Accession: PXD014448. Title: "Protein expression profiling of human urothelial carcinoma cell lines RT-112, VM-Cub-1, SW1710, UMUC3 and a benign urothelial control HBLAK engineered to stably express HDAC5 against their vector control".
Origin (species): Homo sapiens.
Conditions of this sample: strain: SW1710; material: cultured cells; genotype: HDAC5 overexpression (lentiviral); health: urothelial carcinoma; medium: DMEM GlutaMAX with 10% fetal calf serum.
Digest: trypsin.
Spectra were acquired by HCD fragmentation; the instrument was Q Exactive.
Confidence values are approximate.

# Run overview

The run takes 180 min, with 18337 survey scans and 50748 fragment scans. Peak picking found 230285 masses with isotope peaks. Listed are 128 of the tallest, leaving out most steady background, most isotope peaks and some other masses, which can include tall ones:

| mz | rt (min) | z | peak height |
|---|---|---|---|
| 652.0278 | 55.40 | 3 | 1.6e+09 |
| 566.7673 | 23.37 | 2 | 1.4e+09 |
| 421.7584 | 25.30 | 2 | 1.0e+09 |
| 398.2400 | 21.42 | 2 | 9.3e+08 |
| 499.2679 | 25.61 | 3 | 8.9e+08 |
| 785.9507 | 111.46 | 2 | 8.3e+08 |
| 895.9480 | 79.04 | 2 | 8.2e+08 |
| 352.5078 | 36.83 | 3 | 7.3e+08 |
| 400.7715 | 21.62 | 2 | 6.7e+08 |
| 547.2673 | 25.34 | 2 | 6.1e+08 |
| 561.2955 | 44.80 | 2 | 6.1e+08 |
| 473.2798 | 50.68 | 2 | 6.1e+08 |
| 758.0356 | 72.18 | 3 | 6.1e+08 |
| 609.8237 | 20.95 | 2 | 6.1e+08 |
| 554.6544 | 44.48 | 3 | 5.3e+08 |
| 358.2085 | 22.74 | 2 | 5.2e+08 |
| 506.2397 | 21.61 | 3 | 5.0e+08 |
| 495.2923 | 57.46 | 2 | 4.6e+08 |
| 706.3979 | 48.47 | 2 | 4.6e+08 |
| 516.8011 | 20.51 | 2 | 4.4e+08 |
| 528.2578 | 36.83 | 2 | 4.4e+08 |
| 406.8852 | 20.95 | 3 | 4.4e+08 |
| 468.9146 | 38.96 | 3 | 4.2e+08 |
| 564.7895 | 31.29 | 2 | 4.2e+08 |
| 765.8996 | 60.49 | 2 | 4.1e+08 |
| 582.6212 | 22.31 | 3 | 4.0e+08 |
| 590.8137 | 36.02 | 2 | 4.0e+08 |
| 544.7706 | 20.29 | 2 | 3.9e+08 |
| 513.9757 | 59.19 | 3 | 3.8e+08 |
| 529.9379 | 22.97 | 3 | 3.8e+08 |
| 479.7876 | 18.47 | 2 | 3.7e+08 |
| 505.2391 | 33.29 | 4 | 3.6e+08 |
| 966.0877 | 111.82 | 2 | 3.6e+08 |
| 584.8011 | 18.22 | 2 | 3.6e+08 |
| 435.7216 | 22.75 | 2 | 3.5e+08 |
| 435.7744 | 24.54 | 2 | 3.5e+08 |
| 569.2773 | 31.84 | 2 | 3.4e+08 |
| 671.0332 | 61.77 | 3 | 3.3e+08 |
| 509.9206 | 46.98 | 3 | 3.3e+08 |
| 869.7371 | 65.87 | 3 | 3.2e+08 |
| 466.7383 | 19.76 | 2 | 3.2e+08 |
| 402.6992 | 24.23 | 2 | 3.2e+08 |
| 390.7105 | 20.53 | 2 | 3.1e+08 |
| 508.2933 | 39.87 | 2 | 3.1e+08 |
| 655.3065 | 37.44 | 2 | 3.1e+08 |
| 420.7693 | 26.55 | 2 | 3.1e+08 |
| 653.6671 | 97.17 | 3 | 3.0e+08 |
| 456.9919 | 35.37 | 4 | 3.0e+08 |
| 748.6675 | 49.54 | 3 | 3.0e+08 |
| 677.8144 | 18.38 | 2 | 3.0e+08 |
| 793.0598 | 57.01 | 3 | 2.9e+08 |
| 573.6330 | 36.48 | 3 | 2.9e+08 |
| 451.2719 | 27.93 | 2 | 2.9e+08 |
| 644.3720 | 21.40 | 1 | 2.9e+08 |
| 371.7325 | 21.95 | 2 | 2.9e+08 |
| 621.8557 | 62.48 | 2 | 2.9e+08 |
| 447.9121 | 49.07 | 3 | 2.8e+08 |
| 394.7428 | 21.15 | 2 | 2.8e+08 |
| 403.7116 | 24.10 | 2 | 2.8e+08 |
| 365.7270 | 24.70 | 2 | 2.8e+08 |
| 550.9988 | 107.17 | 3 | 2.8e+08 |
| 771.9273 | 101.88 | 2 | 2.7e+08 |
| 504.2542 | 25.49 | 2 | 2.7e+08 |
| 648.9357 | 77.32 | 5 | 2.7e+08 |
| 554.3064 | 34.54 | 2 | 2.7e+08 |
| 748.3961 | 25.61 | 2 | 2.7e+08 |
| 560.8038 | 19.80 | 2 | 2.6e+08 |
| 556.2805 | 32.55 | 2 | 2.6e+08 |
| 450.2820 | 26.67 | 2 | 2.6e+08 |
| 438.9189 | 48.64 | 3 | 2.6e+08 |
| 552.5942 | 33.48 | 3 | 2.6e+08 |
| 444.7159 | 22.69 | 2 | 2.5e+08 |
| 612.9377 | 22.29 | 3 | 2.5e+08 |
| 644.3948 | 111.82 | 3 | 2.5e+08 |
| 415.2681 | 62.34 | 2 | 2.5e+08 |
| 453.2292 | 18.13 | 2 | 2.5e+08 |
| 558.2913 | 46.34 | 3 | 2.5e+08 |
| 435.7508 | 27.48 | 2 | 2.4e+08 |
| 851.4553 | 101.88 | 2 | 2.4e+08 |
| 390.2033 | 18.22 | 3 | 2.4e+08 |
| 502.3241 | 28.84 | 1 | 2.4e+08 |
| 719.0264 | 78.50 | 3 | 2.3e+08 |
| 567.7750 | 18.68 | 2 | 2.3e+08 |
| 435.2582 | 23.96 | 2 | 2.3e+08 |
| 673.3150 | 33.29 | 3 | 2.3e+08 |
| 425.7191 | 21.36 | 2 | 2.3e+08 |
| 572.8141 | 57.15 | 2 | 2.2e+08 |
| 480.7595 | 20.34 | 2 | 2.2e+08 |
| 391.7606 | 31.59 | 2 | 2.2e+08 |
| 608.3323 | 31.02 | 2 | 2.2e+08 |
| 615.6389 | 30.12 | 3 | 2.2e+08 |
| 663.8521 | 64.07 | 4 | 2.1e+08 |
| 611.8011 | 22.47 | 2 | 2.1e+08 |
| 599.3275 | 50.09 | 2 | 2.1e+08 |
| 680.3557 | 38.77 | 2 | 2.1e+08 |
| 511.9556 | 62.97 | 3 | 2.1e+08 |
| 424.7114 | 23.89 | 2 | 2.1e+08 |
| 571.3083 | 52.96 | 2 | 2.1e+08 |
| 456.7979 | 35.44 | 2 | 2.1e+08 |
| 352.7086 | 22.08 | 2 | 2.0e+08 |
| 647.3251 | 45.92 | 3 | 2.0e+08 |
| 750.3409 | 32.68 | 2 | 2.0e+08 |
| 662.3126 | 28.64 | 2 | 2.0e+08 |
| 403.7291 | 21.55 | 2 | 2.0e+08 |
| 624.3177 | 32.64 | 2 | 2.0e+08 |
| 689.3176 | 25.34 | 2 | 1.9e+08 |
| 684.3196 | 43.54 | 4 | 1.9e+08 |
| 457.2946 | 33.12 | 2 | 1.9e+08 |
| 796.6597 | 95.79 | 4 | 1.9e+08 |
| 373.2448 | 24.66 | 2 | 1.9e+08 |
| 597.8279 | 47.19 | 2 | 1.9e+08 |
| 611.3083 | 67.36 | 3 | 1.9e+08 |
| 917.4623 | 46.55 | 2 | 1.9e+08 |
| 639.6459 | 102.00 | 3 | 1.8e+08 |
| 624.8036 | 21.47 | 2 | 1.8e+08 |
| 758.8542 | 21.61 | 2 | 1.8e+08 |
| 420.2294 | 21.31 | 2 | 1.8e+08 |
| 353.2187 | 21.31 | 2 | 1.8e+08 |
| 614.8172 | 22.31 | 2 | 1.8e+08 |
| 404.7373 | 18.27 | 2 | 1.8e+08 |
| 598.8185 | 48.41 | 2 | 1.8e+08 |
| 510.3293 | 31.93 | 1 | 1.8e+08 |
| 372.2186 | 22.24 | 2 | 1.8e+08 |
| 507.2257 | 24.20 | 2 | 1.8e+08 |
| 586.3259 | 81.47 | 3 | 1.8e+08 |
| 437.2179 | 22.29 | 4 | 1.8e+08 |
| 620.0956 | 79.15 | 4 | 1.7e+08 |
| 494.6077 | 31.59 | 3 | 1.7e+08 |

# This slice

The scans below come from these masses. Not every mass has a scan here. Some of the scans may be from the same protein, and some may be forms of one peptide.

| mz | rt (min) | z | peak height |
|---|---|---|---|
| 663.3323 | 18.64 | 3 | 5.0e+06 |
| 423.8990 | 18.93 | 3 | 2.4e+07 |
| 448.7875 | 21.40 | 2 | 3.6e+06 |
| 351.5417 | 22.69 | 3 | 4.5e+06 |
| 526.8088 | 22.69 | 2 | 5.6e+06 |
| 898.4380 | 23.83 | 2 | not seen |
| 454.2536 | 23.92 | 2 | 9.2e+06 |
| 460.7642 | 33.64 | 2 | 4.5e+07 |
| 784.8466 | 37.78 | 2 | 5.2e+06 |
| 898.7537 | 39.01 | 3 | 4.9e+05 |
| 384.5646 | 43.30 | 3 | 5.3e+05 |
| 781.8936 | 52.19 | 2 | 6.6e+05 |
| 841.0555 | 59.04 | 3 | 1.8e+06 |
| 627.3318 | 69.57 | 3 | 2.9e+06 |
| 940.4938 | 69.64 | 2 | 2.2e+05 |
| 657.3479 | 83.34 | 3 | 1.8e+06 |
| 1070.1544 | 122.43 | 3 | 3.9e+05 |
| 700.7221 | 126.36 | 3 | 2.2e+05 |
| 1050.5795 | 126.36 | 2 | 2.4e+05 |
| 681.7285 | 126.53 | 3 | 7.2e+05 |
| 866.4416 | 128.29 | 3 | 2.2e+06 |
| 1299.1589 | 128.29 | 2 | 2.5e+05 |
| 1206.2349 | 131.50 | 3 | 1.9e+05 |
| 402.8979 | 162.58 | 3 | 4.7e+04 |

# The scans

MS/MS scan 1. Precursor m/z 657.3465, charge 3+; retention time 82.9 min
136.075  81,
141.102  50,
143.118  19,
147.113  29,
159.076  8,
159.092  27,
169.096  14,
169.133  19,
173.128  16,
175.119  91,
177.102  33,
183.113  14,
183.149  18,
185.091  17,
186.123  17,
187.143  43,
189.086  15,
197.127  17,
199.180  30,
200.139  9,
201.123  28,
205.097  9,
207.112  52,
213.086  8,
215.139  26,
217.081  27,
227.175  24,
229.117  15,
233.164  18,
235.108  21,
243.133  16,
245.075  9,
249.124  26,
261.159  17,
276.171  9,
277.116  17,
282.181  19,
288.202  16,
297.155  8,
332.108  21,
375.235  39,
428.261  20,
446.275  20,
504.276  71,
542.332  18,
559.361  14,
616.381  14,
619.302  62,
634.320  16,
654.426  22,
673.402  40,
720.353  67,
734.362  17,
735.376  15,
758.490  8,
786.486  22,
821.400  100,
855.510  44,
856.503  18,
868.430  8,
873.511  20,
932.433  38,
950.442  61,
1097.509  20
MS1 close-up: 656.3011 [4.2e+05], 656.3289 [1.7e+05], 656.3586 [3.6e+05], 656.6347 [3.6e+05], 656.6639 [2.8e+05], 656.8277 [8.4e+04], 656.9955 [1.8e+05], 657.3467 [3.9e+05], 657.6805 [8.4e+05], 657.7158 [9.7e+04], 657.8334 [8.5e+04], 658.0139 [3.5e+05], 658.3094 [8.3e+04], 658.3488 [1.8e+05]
Rank 1: (+57.02)-KLFIGGLSFETTDESLR (prob. 90%)
Peak assignments: {"y7": 821.40, "y1": 175.12, "y4": 504.28, "y6": 720.35, "y5": 619.30, "y8": 950.44, "internal SF-28": 207.11, "b2-18(2+)": 141.10, "b8-18": 855.51, "b6": 673.40, "y3": 375.24, "y8-18": 932.43, "internal LS": 201.12, "internal TD": 217.08, "internal FE-28": 249.12, "b7": 786.49, "internal SF": 235.11, "internal DES": 332.11, "b8": 873.51, "b3-18": 428.26, "b3": 446.28, "y9": 1097.51, "b2-17": 282.18, "internal LF-28": 233.16, "b4-17": 542.33, "internal FE": 277.12, "internal LF": 261.16, "b1": 186.12, "y2": 288.20, "internal LS-28": 173.13, "internal TD-28": 189.09, "b4": 559.36, "b5": 616.38, "internal LS-18": 183.11, "internal DE": 245.08, "a7": 758.49}

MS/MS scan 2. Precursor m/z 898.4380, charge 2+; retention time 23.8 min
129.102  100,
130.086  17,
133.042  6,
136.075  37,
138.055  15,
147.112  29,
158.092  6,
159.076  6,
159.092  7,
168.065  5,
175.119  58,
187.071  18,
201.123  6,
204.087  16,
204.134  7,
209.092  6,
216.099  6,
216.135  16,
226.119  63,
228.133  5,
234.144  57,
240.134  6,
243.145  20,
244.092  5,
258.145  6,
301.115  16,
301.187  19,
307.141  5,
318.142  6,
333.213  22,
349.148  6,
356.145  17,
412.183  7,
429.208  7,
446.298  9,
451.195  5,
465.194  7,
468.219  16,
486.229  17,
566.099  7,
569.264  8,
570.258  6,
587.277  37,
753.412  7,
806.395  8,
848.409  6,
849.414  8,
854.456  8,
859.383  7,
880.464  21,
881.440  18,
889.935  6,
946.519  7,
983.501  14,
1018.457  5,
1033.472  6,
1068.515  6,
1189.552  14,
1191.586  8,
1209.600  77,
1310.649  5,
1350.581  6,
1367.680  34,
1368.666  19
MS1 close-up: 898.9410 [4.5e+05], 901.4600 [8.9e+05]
Rank 1: DANKGTPEETGSYLVSK (prob. 99%)
Peak assignments: {"y1-18": 129.10, "y11": 1209.60, "y2": 234.14, "b6": 587.28, "imm(Y)": 136.08, "y13": 1367.68, "y1": 147.11, "y3": 333.21, "internal NK": 243.15, "b2": 187.07, "y1-17": 130.09, "internal PEE": 356.15, "b5": 486.23, "y2-18": 216.14, "b3": 301.12, "b5-18": 468.22, "y9": 983.50, "y4": 446.30, "y11-18": 1191.59, "b6-18": 569.26, "y8": 854.46, "b4": 429.21, "y7": 753.41, "b4-17": 412.18, "a2": 159.08, "b13": 1350.58, "y12": 1310.65}

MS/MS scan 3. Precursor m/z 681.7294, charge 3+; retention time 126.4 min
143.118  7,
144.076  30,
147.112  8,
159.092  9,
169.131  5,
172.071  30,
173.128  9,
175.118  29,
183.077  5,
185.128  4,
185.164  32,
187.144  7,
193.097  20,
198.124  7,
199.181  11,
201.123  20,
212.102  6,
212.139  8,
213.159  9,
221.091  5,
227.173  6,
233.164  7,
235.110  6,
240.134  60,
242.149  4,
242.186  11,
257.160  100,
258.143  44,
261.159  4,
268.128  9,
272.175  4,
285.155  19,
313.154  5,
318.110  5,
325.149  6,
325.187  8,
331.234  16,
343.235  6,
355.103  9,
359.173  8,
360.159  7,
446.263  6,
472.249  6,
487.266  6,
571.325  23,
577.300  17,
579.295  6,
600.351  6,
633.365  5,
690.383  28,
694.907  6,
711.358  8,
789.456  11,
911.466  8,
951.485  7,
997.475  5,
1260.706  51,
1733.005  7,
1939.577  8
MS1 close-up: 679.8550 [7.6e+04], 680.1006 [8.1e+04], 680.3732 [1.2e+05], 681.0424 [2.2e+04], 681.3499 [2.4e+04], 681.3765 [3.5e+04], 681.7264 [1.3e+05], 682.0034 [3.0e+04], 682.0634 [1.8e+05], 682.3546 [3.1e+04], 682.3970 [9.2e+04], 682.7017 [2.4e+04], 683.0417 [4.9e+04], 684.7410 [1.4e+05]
Rank 1: (+57.02)-NLGSLLKPGGFLVIMDALK (prob. 85%)
Peak assignments: {"a2": 257.16, "internal LGS-18": 240.13, "y12": 1260.71, "internal LGS": 258.14, "internal LV-28": 185.16, "b1": 172.07, "a1": 144.08, "y6": 690.38, "b11(2+)": 571.33, "internal SL": 201.12, "b2": 285.16, "y5": 577.30, "y3": 331.23, "y2-18": 242.19, "y7": 789.46, "b2-17": 268.13, "internal SL-28": 173.13, "internal LV": 213.16, "y1": 147.11, "internal PGGF": 359.17, "internal IMD": 360.16, "internal FL-28": 233.16, "internal PGG": 212.10, "y13(2+)": 694.91, "y4": 446.26, "b3-17": 325.15, "internal MDA": 318.11, "internal FL": 261.16, "internal AL": 185.13}

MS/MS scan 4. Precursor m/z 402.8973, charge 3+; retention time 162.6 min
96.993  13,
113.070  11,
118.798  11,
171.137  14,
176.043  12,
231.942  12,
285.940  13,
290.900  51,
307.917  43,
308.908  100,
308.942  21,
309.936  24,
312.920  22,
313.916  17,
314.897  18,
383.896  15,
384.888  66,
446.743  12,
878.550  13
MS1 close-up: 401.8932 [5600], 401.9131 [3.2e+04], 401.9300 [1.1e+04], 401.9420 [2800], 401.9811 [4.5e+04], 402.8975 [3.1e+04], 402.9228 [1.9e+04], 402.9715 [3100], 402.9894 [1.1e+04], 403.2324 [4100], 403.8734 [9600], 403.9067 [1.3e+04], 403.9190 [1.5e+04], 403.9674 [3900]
Rank 1: SILFSNRAAAR selected as M+1 (prob. 55%)
Peak assignments: {"y8(2+)": 446.74}

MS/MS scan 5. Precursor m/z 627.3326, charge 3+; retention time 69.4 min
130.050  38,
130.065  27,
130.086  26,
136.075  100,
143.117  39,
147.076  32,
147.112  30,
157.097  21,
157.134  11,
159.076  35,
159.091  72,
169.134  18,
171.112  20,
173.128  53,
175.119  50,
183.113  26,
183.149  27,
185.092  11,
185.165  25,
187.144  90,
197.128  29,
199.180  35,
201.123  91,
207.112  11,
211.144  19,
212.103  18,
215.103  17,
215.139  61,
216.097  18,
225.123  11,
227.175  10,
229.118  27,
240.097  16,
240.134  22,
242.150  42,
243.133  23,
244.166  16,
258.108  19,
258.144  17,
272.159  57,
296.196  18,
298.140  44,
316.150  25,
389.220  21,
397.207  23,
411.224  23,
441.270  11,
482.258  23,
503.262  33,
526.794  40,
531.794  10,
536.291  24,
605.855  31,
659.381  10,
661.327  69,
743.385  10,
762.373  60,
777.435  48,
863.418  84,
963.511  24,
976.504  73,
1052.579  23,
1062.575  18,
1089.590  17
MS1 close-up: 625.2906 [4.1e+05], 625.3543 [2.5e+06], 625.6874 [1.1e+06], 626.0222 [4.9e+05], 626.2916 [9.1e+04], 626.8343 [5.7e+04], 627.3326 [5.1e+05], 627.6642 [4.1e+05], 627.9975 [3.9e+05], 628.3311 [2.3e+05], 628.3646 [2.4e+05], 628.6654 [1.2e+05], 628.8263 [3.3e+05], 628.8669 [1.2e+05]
Rank 1: TRREM(+15.99)QSVVQLIM(+15.99)TR (prob. 90%)
Peak assignments: {"b4(2+)": 272.16, "y1": 175.12, "y6": 777.44, "y4": 536.29, "y6(2+)": 389.22, "y3(2+)": 212.10, "y9(2+)": 531.79}

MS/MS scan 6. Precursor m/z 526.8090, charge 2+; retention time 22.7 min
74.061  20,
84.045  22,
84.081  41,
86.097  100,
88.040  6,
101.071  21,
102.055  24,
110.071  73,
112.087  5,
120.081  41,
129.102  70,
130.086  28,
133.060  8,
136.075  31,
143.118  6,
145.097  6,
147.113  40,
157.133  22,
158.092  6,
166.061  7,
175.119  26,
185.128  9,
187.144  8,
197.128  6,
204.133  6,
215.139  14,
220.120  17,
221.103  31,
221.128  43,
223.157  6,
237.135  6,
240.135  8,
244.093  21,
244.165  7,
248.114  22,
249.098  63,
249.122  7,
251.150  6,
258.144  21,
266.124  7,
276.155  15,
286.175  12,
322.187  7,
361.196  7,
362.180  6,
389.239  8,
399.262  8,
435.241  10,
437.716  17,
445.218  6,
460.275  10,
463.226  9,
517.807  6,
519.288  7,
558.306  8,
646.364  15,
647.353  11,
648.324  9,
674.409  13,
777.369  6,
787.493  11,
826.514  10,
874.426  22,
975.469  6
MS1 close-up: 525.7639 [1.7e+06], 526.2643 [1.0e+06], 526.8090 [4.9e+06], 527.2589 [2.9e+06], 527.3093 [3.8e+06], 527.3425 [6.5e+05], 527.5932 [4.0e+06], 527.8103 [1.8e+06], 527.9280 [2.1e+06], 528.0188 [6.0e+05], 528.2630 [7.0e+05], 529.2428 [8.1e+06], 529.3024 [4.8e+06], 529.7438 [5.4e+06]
Rank 1: QHITLALEK (prob. 99%)
Peak assignments: {"imm(L/I)": 86.10, "imm(H)": 110.07, "y1-18": 129.10, "b2-17": 249.10, "imm(K-17)": 84.08, "y1": 147.11, "y1-17": 130.09, "imm(E)": 102.06, "internal LA-28": 157.13, "imm(E-18)": 84.05, "b2-18": 248.11, "a1": 101.07, "y2-18": 258.14, "imm(T)": 74.06, "y2": 276.16, "b6-18": 646.36, "internal IT": 215.14, "y6": 674.41, "internal TLA": 286.18, "b6-17": 647.35, "y7": 787.49, "y4": 460.28, "internal LA": 185.13, "b4-17": 463.23, "y3": 389.24, "internal IT-28": 187.14, "internal ITLA": 399.26, "b2": 266.12, "b3-18": 361.20, "internal IT-18": 197.13, "b3-17": 362.18, "precursor-18(2+)": 517.81, "internal HI-28": 223.16, "internal HI": 251.15}

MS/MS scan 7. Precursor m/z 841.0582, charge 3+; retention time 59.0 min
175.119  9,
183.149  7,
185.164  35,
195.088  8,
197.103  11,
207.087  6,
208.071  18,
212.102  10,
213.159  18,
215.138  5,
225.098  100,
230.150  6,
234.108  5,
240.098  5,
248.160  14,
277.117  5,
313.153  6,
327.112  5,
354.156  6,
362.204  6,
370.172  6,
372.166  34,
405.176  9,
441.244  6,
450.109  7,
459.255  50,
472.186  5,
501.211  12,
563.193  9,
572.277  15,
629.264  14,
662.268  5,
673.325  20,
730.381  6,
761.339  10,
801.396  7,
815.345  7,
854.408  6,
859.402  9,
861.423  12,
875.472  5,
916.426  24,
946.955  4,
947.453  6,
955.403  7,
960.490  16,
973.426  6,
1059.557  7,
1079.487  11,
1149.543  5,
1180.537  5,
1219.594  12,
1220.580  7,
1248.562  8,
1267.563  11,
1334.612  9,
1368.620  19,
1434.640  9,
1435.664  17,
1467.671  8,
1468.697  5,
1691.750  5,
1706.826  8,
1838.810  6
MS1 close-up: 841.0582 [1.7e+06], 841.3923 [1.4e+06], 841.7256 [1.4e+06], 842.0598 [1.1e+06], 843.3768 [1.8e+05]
Rank 1: SHFEQWGTLTDC(+57.02)VVMRDPNTK (prob. 99%)
Peak assignments: {"b2": 225.10, "y4": 459.26, "b3": 372.17, "y12": 1435.66, "y8": 960.49, "y2": 248.16, "b5": 629.26, "y7": 861.42, "b4": 501.21, "y10": 1219.59, "a2": 197.10, "internal PN": 212.10, "y11": 1334.61, "internal FEQ": 405.18, "y15": 1706.83, "b8-18": 955.40, "b6": 815.35, "y9": 1059.56, "internal PNT": 313.15, "b8": 973.43, "y16(2+) iso1": 947.45, "b2-18": 207.09, "y6": 730.38, "b3-18": 354.16, "y2-18": 230.15, "y4-18": 441.24, "y3": 362.20, "internal TL": 215.14, "internal FE": 277.12, "y16(2+)": 946.96}

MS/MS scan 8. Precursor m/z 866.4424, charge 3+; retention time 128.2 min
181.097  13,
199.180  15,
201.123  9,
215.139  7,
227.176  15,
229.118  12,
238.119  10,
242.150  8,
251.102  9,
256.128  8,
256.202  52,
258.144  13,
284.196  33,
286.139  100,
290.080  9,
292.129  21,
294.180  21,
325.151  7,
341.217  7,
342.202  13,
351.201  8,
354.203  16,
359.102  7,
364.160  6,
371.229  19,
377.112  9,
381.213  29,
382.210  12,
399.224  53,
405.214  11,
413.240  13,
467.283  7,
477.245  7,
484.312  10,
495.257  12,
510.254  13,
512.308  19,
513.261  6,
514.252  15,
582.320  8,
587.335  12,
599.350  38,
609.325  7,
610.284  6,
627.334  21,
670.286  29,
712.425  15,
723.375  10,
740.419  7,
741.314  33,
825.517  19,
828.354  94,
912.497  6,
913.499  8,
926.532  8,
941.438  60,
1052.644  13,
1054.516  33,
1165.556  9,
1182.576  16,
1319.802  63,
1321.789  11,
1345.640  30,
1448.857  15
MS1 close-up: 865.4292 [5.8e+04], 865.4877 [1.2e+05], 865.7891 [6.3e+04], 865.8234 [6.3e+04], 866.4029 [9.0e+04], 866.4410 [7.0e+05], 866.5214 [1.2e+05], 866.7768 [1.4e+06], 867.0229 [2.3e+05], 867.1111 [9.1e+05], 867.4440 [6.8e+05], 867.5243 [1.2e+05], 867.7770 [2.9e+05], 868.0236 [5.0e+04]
Rank 1: GDLLIDIGSGPTIYQLLSAC(+57.02)ESFK (prob. 99%)
Peak assignments: {"b3": 286.14, "y7": 828.35, "y8": 941.44, "b4": 399.22, "y9": 1054.52, "y6": 741.31, "y11": 1345.64, "y3": 381.21, "y5": 670.29, "y2": 294.18, "b6": 627.33, "internal YQ": 292.13, "a4": 371.23, "b5": 512.31, "y10": 1182.58, "internal LL": 227.18, "internal LL-28": 199.18, "a7": 712.43, "a3": 258.14, "internal DLL": 342.20, "y4": 510.25, "internal DL": 229.12, "internal IYQ": 405.21, "internal GPT-18": 238.12, "a5": 484.31, "internal C(+57.02)ES": 377.11, "internal LS": 201.12, "y10-17": 1165.56, "internal C(+57.02)E": 290.08, "internal QL": 242.15, "internal GPT": 256.13, "b6-18": 609.33, "b7": 740.42, "internal C(+57.02)ES-18": 359.10, "internal TI": 215.14}

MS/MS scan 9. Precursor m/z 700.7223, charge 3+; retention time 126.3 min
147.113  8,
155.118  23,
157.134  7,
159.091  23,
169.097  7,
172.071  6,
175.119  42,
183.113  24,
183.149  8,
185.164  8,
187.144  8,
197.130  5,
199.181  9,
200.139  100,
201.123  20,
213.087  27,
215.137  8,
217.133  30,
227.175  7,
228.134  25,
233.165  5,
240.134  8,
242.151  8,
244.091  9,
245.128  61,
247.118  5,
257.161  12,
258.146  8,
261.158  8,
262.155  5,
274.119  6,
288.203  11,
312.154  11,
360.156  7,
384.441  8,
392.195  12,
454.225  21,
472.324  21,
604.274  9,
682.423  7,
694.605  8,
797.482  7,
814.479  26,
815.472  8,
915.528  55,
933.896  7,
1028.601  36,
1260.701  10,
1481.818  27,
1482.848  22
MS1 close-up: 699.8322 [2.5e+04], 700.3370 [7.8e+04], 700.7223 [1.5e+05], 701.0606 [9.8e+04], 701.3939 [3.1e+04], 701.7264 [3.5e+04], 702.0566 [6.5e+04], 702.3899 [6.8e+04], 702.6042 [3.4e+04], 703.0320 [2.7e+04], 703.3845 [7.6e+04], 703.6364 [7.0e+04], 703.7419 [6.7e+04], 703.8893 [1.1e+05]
Rank 1: NIPFFPDLQITDQVALLR (prob. 90%)
Peak assignments: {"a2": 200.14, "internal PF": 245.13, "y8": 915.53, "y1": 175.12, "y9": 1028.60, "internal PF-28": 217.13, "internal PD": 213.09, "y7": 814.48, "b2": 228.13, "y4": 472.32, "internal PFF": 392.20, "y2": 288.20, "internal LL-28": 199.18, "internal PFFPD": 604.27, "internal DQ": 244.09, "internal LQ": 242.15, "internal IT-28": 187.14, "internal IT": 215.14, "y6-17": 682.42, "internal FPD": 360.16, "internal LL": 227.18, "internal IT-18": 197.13}

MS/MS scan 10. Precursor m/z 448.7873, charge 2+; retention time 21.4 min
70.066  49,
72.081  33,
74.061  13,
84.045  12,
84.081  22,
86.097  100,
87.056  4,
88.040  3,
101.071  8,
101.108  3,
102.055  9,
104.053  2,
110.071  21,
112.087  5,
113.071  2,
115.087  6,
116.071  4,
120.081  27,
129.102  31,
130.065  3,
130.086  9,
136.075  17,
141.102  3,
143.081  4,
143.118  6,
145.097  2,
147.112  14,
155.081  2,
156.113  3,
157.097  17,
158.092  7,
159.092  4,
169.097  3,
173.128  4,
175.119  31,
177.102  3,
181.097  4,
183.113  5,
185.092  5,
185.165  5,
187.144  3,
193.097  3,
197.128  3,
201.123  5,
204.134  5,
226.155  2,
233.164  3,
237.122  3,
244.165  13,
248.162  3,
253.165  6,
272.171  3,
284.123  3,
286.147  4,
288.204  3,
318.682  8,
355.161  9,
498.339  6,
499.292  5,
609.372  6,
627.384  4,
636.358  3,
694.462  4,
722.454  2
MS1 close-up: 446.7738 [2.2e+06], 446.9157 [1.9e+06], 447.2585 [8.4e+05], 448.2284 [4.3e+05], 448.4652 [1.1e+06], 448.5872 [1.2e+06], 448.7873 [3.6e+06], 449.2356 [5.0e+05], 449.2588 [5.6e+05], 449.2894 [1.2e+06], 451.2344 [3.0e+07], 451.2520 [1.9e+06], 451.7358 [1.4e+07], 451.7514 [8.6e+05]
Rank 1: LREPLLR (prob. 90%)
Peak assignments: {"imm(L/I)": 86.10, "imm(P)": 70.07, "y1": 175.12, "imm(E-18)": 84.05, "imm(E)": 102.06, "y1-17": 158.09, "b2-17": 253.17, "y4": 498.34, "b5": 609.37, "imm(R-17)": 112.09, "y5": 627.38, "a6": 694.46, "y2": 288.20, "b6": 722.45}

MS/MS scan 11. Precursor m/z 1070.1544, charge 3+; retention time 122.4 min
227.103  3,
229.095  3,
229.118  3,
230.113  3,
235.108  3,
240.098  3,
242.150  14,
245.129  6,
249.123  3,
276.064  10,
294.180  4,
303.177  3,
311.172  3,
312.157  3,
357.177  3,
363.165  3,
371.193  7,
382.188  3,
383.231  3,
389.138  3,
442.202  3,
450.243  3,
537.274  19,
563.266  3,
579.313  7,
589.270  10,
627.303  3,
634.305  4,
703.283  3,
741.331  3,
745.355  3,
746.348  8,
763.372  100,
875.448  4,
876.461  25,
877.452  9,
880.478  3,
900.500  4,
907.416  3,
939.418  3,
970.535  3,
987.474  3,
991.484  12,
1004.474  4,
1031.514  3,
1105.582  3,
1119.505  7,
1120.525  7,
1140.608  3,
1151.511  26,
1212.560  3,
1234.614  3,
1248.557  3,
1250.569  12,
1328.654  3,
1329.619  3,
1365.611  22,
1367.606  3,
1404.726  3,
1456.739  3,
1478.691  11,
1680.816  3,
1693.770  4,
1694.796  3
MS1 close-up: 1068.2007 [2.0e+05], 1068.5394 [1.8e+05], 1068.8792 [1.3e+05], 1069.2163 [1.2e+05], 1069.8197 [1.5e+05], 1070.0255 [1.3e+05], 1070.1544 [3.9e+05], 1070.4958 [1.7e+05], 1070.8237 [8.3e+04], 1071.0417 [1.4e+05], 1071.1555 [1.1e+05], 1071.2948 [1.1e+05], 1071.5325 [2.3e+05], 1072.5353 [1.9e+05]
Rank 1: VNNNFTFEFSQWSQLDVC(+57.02)DIPESFQR selected as M+1 (prob. 98%)
Peak assignments: {"y6": 763.37, "y9": 1151.51, "y7": 876.46, "y11": 1365.61, "y4": 537.27, "internal QL": 242.15, "y8": 991.48, "y10": 1250.57, "y12": 1478.69, "b5": 589.27, "internal C(+57.02)D": 276.06, "y6-17": 746.35, "y14": 1693.77, "y16(2+)": 1004.47, "internal NFT": 363.17, "b4": 442.20, "internal PE": 227.10, "y6(2+)": 382.19, "internal FT": 249.12, "y6-18": 745.36, "y3": 450.24, "y2": 303.18, "internal QLD": 357.18, "internal LD": 229.12, "internal FS": 235.11}

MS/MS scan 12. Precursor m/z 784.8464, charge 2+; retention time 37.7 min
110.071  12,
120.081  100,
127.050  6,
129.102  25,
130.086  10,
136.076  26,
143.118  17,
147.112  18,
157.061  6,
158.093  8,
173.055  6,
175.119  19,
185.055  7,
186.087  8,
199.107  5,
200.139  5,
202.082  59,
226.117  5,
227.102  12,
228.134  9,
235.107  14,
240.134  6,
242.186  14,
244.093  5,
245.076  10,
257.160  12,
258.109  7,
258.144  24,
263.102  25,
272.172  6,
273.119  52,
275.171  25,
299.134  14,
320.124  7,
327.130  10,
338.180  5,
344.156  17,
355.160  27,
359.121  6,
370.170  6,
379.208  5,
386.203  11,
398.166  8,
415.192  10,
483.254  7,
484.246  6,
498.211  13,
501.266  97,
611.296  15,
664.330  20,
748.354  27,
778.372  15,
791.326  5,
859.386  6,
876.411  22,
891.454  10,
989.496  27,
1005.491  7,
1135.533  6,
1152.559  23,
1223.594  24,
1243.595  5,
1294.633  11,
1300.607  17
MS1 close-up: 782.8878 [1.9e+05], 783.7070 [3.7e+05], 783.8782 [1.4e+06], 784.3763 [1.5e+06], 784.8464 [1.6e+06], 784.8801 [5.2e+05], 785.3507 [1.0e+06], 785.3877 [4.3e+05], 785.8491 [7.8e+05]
Rank 1: GDFDENLNYPEQK (prob. 99%)
Peak assignments: {"imm(F)": 120.08, "y4": 501.27, "internal PEQ": 355.16, "imm(Y)": 136.08, "y2": 275.17, "y1-18": 129.10, "y2-17": 258.14, "y5": 664.33, "y1": 147.11, "y6": 778.37, "y2-18": 257.16, "y3-18": 386.20, "y7": 891.45, "y1-17": 130.09, "y8": 1005.49, "b3": 320.12, "y4-18": 483.25, "b2": 173.06, "internal DEN": 359.12, "b7": 791.33}
Probably mixed in: SNAAAYLQHLC(+57.02)YR [z=2] - y1 175.12, b2 202.08, b3 273.12, y2 338.18, b4 344.16, b5 415.19, y3 498.21, y4 611.30, y5 748.35, y6 876.41, y7 989.50, y8 1152.56, y9 1223.59, y10 1294.63

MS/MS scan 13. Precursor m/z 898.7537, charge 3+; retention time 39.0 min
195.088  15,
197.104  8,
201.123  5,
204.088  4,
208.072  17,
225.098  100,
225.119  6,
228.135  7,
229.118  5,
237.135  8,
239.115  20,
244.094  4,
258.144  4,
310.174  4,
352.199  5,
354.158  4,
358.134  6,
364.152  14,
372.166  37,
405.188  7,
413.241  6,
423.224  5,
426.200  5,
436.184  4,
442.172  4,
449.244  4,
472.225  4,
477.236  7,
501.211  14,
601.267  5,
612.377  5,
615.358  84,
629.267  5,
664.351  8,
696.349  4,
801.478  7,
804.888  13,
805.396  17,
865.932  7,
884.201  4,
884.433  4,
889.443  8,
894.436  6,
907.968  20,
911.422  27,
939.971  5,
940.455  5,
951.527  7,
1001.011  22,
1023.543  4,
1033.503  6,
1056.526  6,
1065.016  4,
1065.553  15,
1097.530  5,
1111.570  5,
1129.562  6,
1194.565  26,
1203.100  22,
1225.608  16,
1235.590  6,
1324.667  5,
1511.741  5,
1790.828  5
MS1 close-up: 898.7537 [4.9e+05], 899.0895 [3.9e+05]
Rank 1: no confident match

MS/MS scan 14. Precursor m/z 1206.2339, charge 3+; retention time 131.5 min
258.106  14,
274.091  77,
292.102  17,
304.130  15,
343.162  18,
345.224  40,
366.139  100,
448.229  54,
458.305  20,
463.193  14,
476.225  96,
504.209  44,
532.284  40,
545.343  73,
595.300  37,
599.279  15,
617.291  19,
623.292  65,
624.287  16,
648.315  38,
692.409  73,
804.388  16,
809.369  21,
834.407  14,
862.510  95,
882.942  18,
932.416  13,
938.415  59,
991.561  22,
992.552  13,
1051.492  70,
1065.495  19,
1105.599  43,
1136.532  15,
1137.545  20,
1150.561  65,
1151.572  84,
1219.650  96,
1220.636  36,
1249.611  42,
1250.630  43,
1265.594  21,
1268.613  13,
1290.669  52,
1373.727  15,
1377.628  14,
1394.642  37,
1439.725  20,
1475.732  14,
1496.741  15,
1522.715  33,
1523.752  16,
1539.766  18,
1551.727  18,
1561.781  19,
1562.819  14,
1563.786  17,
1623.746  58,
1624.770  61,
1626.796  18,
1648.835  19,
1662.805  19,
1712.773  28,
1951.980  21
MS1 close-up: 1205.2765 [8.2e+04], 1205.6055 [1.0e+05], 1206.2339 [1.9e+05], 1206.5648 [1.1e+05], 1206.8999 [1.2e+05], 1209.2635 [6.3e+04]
Rank 1: EAGYTIEWFEVISQSYSSTM(+15.99)ANNEGLFSLVAR selected as M+1 (prob. 60%); or EAGYTIEWFEVISQSYSSTM(+15.99)AN(+0.98)NEGLFSLVAR (prob. 10%)
Peak assignments under the best match: {"y11": 1219.65, "y8": 862.51, "y6": 692.41, "y5": 545.34, "y12": 1290.67, "b5-18": 504.21, "y10": 1105.60, "y3": 345.22, "y9": 991.56, "y21-17(2+)": 1137.55, "y4": 458.31, "b6-18": 617.29, "y16-64": 1648.84, "y15-18(2+)": 804.39, "b3": 258.11, "b8-18": 932.42}

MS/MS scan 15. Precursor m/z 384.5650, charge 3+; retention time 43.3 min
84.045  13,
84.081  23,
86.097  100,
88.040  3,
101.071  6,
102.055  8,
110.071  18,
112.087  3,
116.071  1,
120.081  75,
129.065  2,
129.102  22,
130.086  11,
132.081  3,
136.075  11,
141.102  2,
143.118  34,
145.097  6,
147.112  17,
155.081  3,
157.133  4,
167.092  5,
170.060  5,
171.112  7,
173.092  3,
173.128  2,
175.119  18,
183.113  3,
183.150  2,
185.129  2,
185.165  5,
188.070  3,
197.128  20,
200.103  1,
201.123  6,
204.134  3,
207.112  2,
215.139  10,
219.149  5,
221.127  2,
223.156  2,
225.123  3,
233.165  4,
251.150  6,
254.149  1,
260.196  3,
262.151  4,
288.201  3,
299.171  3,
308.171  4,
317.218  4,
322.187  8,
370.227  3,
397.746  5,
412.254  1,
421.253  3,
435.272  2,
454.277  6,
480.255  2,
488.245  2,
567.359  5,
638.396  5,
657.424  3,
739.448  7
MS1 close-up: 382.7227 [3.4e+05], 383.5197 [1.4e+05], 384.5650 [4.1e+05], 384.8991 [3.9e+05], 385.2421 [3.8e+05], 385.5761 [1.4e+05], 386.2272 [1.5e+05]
Rank 1: ELGITALH(+57.02)IK (prob. 75%)
Peak assignments: {"imm(L/I)": 86.10, "imm(K-17)": 84.08, "y1-18": 129.10, "imm(H)": 110.07, "y1": 147.11, "imm(E-18)": 84.05, "y1-17": 130.09, "a2": 215.14, "a1": 102.06, "y6": 739.45, "y3": 454.28, "y5": 638.40, "y4": 567.36, "y2": 260.20, "b2-18": 225.12, "internal LH(+57.02)I": 421.25, "y6(2+)": 370.23, "internal TALH(+57.02)": 480.26}

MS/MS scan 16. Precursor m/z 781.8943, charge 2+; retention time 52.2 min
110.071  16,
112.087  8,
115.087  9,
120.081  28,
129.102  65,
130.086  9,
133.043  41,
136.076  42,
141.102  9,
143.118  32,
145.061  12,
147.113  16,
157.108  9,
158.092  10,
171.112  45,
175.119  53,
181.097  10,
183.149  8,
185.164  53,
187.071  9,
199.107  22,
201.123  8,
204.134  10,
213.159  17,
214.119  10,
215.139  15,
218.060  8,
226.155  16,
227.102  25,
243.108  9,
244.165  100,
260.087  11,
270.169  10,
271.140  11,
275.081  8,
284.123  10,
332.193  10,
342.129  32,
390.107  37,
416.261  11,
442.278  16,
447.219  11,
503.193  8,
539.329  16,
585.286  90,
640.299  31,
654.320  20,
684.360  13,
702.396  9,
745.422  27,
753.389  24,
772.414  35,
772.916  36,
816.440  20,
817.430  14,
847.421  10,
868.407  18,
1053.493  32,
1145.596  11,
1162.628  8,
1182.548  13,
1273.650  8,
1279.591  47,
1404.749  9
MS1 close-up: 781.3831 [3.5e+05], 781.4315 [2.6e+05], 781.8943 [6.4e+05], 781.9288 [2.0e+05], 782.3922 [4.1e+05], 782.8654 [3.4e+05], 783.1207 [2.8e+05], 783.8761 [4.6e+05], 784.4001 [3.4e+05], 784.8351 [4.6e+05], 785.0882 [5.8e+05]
Rank 1: AVLPEGQDVTSGFSR (prob. 99%)
Peak assignments: {"y1": 175.12, "y12": 1279.59, "b2": 171.11, "y10": 1053.49, "a2": 143.12, "y12(2+)": 640.30, "imm(F)": 120.08, "y7": 753.39, "y6": 654.32, "y11": 1182.55, "y1-17": 158.09, "internal PEG": 284.12, "y1-18": 157.11, "imm(R-17)": 112.09}

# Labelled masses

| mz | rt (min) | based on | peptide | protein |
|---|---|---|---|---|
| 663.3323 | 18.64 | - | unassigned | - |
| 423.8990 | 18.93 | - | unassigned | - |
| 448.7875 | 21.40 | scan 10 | LREPLLR | MALT1 |
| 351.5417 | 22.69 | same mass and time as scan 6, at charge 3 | QHITLALEK | IMMT |
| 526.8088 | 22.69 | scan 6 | QHITLALEK | IMMT |
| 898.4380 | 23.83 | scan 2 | DANKGTPEETGSYLVSK | MALT1 |
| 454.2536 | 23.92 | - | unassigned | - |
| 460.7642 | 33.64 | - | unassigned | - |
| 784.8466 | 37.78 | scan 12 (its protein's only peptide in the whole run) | GDFDENLNYPEQK | VPS29 (rests on one peptide) |
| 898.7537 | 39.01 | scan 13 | unassigned | - |
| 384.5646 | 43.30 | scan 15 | ELGITALH(+57.02)IK (uncertain) | RPS14, if the peptide is right |
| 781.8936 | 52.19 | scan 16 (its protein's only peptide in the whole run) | AVLPEGQDVTSGFSR | TRMT5 (rests on one peptide) |
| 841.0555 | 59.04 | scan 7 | SHFEQWGTLTDC(+57.02)VVMRDPNTK | HNRNPA1 (or a close relative) |
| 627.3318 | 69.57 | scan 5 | TRREM(+15.99)QSVVQLIM(+15.99)TR | ESF1 |
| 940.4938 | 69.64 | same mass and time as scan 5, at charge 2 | TRREM(+15.99)QSVVQLIM(+15.99)TR | ESF1 |
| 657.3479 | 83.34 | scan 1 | (+57.02)-KLFIGGLSFETTDESLR | HNRNPA1 (or a close relative) |
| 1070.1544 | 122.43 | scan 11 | VNNNFTFEFSQWSQLDVC(+57.02)DIPESFQR selected as M+1 | MALT1 |
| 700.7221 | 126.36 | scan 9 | NIPFFPDLQITDQVALLR | NR2F2 |
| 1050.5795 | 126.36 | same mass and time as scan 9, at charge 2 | NIPFFPDLQITDQVALLR | NR2F2 |
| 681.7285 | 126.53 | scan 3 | (+57.02)-NLGSLLKPGGFLVIMDALK | NNMT |
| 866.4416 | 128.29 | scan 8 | GDLLIDIGSGPTIYQLLSAC(+57.02)ESFK | NNMT |
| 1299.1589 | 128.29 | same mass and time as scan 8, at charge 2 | GDLLIDIGSGPTIYQLLSAC(+57.02)ESFK | NNMT |
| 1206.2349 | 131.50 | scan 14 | EAGYTIEWFEVISQSYSSTM(+15.99)ANNEGLFSLVAR selected as M+1 (uncertain) | NNMT, if the peptide is right |
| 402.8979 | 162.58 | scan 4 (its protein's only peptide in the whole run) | SILFSNRAAAR selected as M+1 (uncertain) | TTC1, if the peptide is right (rests on one peptide) |

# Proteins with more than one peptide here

- Scans 1 and 7: 2 peptides of Heterogeneous nuclear ribonucleoprotein A1 (HNRNPA1, P09651). These scans cover residues 15-52 of its 372 residues. Each could also come from a close relative.
- Scans 2, 10 and 11: 3 peptides of Mucosa-associated lymphoid tissue lymphoma translocation protein 1 (MALT1, Q9UDY8). These scans cover residues 33-39, 192-217 and 645-661 of its 824 residues.
- Scans 3 and 8: 2 peptides of Nicotinamide N-methyltransferase (NNMT, P40261). These scans cover residues 56-79 and 182-200 of its 264 residues. Scan 14 may belong here too.